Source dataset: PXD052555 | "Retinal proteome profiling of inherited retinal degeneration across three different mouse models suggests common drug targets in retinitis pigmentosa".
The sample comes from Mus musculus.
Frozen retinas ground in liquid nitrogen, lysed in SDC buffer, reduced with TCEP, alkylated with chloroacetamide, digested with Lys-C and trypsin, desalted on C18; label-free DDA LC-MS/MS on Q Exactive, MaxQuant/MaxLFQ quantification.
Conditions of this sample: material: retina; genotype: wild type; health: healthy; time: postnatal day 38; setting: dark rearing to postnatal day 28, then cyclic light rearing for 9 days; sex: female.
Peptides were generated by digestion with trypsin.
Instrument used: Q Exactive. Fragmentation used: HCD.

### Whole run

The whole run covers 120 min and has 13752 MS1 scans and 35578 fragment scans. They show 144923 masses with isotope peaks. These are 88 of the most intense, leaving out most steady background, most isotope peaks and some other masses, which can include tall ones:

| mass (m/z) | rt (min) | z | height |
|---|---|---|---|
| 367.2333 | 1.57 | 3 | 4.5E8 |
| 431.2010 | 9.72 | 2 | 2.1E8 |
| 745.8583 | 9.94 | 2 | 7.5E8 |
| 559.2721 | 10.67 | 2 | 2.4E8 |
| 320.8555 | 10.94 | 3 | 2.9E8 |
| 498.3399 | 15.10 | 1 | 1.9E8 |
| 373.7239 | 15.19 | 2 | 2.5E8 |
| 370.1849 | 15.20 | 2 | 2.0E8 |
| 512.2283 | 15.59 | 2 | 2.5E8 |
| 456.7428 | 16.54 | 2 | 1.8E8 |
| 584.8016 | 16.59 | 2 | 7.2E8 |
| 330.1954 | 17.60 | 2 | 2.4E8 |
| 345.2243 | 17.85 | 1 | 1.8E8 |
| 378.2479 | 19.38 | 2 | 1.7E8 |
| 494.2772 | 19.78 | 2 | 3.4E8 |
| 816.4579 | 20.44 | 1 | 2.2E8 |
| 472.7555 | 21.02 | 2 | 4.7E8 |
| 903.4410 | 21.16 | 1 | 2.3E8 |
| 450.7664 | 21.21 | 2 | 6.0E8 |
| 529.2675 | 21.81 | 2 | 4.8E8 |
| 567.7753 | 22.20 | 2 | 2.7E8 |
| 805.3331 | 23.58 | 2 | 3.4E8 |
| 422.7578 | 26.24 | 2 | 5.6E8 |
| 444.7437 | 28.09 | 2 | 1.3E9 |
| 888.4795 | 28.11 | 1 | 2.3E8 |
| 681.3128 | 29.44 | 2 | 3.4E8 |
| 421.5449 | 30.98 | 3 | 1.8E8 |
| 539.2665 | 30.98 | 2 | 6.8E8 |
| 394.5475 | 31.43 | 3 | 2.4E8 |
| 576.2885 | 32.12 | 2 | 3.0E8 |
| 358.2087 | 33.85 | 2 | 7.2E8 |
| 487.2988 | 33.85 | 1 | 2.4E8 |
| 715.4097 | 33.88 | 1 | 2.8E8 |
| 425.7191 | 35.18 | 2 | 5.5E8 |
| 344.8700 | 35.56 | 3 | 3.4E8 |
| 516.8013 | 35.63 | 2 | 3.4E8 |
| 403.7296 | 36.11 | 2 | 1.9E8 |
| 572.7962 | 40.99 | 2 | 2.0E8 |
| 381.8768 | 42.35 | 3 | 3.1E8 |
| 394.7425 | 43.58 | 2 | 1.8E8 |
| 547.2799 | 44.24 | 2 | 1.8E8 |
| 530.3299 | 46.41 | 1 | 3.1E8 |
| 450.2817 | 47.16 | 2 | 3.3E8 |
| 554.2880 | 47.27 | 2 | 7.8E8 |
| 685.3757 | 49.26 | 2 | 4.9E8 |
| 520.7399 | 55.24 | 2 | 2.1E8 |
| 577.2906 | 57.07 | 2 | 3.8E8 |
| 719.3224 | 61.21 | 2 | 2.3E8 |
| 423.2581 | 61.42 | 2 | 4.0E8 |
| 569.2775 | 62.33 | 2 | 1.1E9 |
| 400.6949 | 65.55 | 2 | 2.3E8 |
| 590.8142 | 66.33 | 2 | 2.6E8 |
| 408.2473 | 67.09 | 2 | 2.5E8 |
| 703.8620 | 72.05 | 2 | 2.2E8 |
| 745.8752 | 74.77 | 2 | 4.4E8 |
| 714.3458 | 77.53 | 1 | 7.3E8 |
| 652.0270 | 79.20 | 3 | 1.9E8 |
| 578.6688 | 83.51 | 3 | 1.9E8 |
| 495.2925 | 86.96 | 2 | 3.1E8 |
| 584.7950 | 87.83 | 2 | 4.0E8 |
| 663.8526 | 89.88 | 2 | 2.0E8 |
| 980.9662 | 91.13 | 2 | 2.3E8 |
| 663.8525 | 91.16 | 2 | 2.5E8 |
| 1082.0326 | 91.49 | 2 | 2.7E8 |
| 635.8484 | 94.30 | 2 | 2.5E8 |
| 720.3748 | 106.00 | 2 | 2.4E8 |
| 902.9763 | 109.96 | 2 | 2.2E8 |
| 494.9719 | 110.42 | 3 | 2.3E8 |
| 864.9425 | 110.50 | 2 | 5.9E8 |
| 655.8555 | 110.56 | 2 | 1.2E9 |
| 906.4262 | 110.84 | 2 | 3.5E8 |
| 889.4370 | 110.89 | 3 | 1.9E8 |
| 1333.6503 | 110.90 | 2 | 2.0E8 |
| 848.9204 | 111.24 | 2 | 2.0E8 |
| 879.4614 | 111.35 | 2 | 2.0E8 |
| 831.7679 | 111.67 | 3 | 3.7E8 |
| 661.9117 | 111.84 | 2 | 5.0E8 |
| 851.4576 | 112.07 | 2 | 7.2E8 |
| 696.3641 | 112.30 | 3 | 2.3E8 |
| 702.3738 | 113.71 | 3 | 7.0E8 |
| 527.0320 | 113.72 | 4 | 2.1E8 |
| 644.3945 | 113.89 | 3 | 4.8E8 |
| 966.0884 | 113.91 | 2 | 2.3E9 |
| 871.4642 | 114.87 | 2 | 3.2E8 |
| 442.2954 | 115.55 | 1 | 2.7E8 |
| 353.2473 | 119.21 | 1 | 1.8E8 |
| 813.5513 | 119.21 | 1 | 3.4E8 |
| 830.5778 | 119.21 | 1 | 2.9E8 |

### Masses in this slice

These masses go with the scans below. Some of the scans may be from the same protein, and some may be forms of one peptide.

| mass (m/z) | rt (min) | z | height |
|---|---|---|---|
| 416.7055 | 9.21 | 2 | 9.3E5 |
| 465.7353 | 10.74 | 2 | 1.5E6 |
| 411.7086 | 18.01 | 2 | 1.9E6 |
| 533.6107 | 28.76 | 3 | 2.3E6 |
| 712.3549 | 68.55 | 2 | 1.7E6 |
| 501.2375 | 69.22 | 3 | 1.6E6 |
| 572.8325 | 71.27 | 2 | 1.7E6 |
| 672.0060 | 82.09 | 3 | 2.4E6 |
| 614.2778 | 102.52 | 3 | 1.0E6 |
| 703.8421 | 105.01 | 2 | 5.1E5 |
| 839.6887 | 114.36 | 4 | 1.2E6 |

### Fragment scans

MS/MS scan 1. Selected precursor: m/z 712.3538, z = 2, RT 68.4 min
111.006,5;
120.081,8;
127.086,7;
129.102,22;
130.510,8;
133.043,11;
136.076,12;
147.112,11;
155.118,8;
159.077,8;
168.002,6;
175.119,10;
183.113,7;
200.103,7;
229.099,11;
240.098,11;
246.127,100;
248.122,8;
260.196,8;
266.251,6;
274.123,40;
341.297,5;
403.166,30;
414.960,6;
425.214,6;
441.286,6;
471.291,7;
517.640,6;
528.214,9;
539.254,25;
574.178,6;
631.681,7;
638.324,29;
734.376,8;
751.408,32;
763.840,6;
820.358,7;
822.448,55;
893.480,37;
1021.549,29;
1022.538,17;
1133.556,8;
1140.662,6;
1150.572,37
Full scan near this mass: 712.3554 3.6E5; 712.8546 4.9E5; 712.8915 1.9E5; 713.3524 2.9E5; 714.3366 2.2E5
Best match: C[+57.0215]LEQAALVNYSR (confident)
Ion assignments: a1 (133.043); imm(Y) (136.076); y1 (175.119); int(QA) (200.103); a2 (246.127); b2 (274.123); b3 (403.166); y3 (425.214); y4 (539.254); y5 (638.324); y6-17 (734.376); y6 (751.408); y7 (822.448); y8 (893.480); y9 (1021.549); y10-17 (1133.556); y10 (1150.572)

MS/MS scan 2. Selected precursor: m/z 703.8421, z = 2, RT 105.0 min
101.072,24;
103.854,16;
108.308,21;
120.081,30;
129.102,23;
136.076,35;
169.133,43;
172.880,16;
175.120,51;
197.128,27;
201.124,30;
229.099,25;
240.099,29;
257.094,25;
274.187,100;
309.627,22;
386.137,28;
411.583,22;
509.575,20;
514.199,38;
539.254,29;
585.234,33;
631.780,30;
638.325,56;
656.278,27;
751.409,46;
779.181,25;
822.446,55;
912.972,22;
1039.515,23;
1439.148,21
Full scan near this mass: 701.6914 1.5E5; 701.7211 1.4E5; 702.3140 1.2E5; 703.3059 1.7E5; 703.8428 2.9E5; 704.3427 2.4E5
Against scan 1, this peptide measures about 17.02 Da lighter. Recurring here: that scan's y1, y4, y5, y6 and y7. Shifted by that mass: that scan's b2 to 257.094, b3 to 386.137.
Best match: C[+39.9949]LEQAALVNYSR (likely)
Ion assignments: imm(Q) (101.072); imm(Y) (136.076); y1 (175.120); a2 (229.099); b2 (257.094); b3 (386.137); b4 (514.199); y4 (539.254); b5 (585.234); y5 (638.325); b6 (656.278); y6 (751.409); y7 (822.446)

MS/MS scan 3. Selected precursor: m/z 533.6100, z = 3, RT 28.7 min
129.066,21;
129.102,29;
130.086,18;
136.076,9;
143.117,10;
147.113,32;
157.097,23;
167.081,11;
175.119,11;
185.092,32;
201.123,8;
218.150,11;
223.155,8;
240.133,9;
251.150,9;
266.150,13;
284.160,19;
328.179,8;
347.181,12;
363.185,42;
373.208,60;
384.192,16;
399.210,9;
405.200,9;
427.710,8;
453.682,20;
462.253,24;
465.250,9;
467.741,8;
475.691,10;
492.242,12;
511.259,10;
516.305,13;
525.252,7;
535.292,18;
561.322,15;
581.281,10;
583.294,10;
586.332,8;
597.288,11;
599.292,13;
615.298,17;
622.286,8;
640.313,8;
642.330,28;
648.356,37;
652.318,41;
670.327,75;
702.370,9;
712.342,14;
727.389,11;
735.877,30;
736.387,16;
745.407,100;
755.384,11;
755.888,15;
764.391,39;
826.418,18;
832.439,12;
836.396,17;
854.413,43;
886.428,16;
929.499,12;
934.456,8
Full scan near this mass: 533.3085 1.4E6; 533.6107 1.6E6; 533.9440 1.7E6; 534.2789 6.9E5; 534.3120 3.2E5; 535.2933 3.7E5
Best match: AGGGRPSSPSPSVVSEK (confident)
Ion assignments: b2 (129.066); y1-18 (129.102); y1-17 (130.086); y1 (147.113); int(PS-28) (157.097); int(PS-18) (167.081); int(PS) (185.092); int(PSV-18) (266.150); int(PSV) (284.160); y3 (363.185); y7^2 (373.208); b9^2 (384.192); b5 (399.210); b10^2 (427.710); y4 (462.253); y9^2 (465.250); y5 (561.322); b7 (583.294); a8 (642.330); y6 (648.356); b8-18 (652.318); b8 (670.327); y15^2 (735.877); y7 (745.407); y16-18^2 (755.384); y16-18^2 13C (755.888); y16^2 (764.391); a10 (826.418); y8 (832.439); b10-18 (836.396); b10 (854.413); y9 (929.499)

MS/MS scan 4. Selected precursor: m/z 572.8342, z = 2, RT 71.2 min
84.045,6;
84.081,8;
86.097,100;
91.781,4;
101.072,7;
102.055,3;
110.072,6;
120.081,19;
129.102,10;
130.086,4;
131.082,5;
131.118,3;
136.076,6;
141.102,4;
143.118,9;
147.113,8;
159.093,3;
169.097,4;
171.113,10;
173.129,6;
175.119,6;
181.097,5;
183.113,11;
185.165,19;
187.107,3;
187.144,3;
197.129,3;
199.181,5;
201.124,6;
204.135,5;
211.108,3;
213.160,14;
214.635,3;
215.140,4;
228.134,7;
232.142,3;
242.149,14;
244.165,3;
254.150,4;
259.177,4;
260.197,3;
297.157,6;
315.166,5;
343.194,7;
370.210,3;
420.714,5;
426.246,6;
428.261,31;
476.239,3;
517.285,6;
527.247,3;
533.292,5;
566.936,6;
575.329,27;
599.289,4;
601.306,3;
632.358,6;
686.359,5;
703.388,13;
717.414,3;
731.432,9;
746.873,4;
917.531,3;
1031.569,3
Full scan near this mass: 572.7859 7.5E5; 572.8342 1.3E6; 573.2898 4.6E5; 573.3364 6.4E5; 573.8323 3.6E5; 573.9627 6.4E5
Best match: LGGSVVVSLEGK (confident)
Ion assignments: imm(E-18) (84.045); imm(K-17) (84.081); imm(L/I) (86.097); imm(E) (102.055); y1-18 (129.102); y1-17 (130.086); a2 (143.118); y1 (147.113); b2 (171.113); y2-17 (187.107); y2 (204.135); b3 (228.134); b4-18 (297.157); b4 (315.166); y5 (533.292); y6 (632.358); y7 (731.432); y9 (917.531); y11 (1031.569)

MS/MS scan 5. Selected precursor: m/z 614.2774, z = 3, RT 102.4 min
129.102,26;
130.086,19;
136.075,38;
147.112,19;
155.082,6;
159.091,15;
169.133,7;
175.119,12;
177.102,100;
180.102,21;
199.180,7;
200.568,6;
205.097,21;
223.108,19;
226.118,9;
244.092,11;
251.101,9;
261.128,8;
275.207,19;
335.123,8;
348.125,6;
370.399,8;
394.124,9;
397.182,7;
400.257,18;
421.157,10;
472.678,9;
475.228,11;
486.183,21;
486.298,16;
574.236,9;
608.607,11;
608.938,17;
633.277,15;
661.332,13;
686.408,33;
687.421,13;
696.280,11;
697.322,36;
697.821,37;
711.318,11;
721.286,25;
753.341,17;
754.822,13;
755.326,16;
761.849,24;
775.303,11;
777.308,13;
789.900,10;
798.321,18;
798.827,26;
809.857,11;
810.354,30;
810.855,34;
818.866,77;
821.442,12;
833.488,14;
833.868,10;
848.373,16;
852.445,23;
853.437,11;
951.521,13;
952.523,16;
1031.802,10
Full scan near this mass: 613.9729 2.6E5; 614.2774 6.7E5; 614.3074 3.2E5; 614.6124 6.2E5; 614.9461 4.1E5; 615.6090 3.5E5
Best match: GFNEGLWEIENNPGVK and a calcium ion in place of two protons (+37.947 Da), position not fixed by the fragments (possible)
Ion assignments: y1-18 (129.102); y1-17 (130.086); y1 (147.112); imm(W) (159.091); a2 (177.102); b2 (205.097); y4 (400.257); parent-17^3 (608.607); parent-17^3 13C (608.938); y12^2 (697.322); y12^2 13C (697.821); y13-17^2 (753.341); y13^2 (761.849); y14-18^2 (809.857); y14-17^2 (810.354); y14-17^2 13C (810.855); y14^2 (818.866); y8-18 (852.445); y8-17 (853.437)

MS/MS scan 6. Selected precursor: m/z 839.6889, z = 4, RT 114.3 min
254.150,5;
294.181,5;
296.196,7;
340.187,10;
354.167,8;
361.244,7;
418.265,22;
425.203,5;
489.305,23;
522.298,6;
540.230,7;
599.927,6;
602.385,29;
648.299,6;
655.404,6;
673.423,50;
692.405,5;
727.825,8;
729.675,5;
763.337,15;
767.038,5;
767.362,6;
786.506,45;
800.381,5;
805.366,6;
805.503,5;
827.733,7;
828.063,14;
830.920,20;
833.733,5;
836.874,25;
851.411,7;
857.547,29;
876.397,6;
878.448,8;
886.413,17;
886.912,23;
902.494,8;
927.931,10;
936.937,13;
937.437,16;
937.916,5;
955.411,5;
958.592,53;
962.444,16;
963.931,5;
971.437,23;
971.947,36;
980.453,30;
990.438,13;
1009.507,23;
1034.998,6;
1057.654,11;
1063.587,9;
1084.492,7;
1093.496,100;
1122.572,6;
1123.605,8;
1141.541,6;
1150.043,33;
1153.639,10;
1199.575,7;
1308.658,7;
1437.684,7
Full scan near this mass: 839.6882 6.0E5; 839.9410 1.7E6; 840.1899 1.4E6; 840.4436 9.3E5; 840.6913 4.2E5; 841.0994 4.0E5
Best match: NFTGRNDANPETHAFVTSPEIVTALAIAGTLK (confident)
Ion assignments: int(PEI) (340.187); y3 (361.244); y4 (418.265); y5 (489.305); y6 (602.385); y7-18 (655.404); y7 (673.423); b13^2 (727.825); b14^2 (763.337); b21^3 (767.038); y8 (786.506); b7 (805.366); b23^3 (833.733); b15^2 (836.874); y9 (857.547); b8 (876.397); b16^2 (886.413); b16^2 13C (886.912); b17-18^2 (927.931); b17^2 (936.937); b17^2 13C (937.437); y10 (958.592); a9 (962.444); b18-18^2 (971.437); b18-17^2 (971.947); b18^2 (980.453); b9 (990.438); y11 (1057.654); b20-18^2 (1084.492); b20^2 (1093.496); b21-17^2 (1141.541); b21^2 (1150.043); b22^2 (1199.575)

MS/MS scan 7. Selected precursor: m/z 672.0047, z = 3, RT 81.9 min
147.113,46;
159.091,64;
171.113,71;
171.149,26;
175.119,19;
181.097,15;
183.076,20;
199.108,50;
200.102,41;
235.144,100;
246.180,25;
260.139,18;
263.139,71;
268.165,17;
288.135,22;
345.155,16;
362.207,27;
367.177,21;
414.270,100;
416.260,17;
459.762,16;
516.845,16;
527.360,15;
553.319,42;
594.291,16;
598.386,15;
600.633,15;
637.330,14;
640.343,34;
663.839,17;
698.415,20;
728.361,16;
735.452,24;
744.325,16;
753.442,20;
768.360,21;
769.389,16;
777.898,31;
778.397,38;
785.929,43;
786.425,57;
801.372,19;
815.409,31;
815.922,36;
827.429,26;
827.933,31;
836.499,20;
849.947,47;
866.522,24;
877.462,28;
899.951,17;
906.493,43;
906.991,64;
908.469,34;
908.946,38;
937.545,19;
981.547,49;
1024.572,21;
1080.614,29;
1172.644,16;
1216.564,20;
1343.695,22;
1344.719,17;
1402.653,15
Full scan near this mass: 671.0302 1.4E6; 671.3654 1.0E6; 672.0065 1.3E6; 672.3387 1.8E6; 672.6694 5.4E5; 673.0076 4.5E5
Best match: PTWGTQGDFSTTHALPAVK (confident)
Ion assignments: y1 (147.113); imm(W) (159.091); a2 (171.113); b2-18 (181.097); b2 (199.108); y2 (246.180); int(PAV) (268.165); int(TWG) (345.155); b3-18 (367.177); y4 (414.270); y5 (527.360); y6 (598.386); y13-17^2 (663.839); y7 (735.452); b14^2 (744.325); y15-18^2 (777.898); y15-17^2 (778.397); y16^2 (815.409); y8 (836.499); y17-17^2 (899.951); y17^2 (908.469); y9 (937.545); y10 (1024.572); y13 (1343.695)

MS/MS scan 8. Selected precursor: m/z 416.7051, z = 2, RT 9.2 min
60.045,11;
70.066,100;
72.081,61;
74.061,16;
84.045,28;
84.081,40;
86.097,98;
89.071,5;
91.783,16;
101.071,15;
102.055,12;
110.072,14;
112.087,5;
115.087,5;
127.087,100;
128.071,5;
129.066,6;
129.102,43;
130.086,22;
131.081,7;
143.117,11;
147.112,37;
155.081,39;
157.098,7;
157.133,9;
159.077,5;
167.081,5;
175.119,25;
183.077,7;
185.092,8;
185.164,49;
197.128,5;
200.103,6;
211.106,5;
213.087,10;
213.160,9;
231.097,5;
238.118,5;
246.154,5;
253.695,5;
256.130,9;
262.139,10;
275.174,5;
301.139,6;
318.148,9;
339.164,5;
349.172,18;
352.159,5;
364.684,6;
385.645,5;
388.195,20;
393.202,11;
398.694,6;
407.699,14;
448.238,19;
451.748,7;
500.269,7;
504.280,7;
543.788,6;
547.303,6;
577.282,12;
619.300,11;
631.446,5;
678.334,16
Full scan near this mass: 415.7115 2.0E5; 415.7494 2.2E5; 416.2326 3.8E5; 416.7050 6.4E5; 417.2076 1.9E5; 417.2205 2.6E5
Best match: GPTEVSDK (confident)
Ion assignments: imm(S) (60.045); imm(P) (70.066); imm(V) (72.081); imm(T) (74.061); imm(E-18) (84.045); imm(K-17) (84.081); imm(E) (102.055); a2 (127.087); y1-18 (129.102); y1-17 (130.086); y1 (147.112); b2 (155.081); int(TE-18) (213.087); int(TE) (231.097); b3-18 (238.118); b3 (256.130); y2 (262.139); y3 (349.172); y7^2 (388.195); parent-18^2 (407.699); y4 (448.238); y5 (577.282); y6 (678.334)

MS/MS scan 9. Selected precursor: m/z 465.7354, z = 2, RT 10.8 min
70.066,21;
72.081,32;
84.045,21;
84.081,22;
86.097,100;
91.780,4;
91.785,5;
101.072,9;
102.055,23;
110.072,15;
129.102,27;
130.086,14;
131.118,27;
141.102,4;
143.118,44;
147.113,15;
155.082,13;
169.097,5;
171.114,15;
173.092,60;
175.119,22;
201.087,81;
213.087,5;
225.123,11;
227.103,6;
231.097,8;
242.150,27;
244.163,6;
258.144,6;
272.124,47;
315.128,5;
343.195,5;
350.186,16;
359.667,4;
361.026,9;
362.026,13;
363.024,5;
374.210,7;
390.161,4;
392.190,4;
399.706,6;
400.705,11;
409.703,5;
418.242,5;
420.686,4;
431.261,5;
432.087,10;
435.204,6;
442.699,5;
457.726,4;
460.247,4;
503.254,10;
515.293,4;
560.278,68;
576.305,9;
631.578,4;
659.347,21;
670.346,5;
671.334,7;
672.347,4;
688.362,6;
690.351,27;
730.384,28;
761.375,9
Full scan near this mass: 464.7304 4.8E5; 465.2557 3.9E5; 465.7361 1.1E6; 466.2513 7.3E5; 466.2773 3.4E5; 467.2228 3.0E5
Best match: AEAVGEQAR (confident)
Ion assignments: imm(V) (72.081); imm(E-18) (84.045); imm(Q) (101.072); imm(E) (102.055); a2 (173.092); y1 (175.119); b2 (201.087); b3 (272.124); int(GEQ) (315.128); y3 (374.210); y4 (503.254); y5 (560.278); y6 (659.347); y7 (730.384)

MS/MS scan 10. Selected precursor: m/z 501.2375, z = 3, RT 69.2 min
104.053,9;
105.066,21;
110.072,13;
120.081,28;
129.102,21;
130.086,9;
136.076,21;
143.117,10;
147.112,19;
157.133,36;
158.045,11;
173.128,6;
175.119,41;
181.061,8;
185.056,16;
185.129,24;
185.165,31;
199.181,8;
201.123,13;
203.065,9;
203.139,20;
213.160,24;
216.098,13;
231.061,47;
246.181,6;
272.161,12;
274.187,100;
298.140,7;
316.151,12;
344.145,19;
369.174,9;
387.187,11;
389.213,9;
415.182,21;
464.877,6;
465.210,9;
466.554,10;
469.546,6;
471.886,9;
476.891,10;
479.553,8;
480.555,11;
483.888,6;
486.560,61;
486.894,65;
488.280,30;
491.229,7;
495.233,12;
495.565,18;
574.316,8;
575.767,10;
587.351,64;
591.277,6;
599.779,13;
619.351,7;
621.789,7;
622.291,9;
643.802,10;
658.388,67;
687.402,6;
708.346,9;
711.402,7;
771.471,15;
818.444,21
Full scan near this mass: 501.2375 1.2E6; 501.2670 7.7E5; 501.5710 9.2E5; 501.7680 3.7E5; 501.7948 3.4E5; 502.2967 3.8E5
Best match: unknown

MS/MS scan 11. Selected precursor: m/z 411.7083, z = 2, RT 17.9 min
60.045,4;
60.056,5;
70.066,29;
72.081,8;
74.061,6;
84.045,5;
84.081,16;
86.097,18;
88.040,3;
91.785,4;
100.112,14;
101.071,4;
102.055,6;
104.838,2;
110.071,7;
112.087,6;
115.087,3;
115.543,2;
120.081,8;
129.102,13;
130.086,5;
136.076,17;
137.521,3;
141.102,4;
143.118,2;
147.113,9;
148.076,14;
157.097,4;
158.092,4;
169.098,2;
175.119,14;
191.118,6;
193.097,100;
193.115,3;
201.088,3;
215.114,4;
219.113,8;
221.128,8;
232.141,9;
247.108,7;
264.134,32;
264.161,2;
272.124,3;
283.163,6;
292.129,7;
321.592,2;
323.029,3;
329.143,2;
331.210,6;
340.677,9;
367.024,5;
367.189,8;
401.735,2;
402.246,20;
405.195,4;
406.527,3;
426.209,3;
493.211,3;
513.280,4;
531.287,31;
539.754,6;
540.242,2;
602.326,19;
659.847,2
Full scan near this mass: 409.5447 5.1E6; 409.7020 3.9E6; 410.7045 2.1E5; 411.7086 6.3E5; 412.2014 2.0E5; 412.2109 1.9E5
Best match: no peptide assigned

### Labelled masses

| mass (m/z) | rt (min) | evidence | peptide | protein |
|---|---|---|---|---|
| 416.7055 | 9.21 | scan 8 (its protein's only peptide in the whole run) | GPTEVSDK | UPF0729 protein C18orf32 homolog (Q91WE4) (rests on one peptide) |
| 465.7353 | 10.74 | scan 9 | AEAVGEQAR | Eif3b |
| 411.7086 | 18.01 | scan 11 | no label | - |
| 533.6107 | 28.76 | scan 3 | AGGGRPSSPSPSVVSEK | Cadps |
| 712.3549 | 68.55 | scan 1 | C[+57.0215]LEQAALVNYSR | Cadps |
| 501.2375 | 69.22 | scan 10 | no label | - |
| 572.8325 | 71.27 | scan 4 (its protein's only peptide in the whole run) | LGGSVVVSLEGK | Cfl2 (rests on one peptide) |
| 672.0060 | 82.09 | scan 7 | PTWGTQGDFSTTHALPAVK | Cadps |
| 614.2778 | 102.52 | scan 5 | GFNEGLWEIENNPGVK with a calcium ion in place of two protons (+37.947 Da) (unlocalised) (only a guess) | Hdgfl3, if the peptide is right |
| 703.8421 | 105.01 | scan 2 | C[+39.9949]LEQAALVNYSR (uncertain) | Cadps, if the peptide is right |
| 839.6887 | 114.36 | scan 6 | NFTGRNDANPETHAFVTSPEIVTALAIAGTLK | Aco2 |

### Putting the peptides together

- Scans 1, 3 and 7: 3 peptides of Calcium-dependent secretion activator 1 (Cadps, Q80TJ1). These scans cover residues 82-98, 439-457 and 843-854 of its 1355 residues. Scan 2 may belong here too.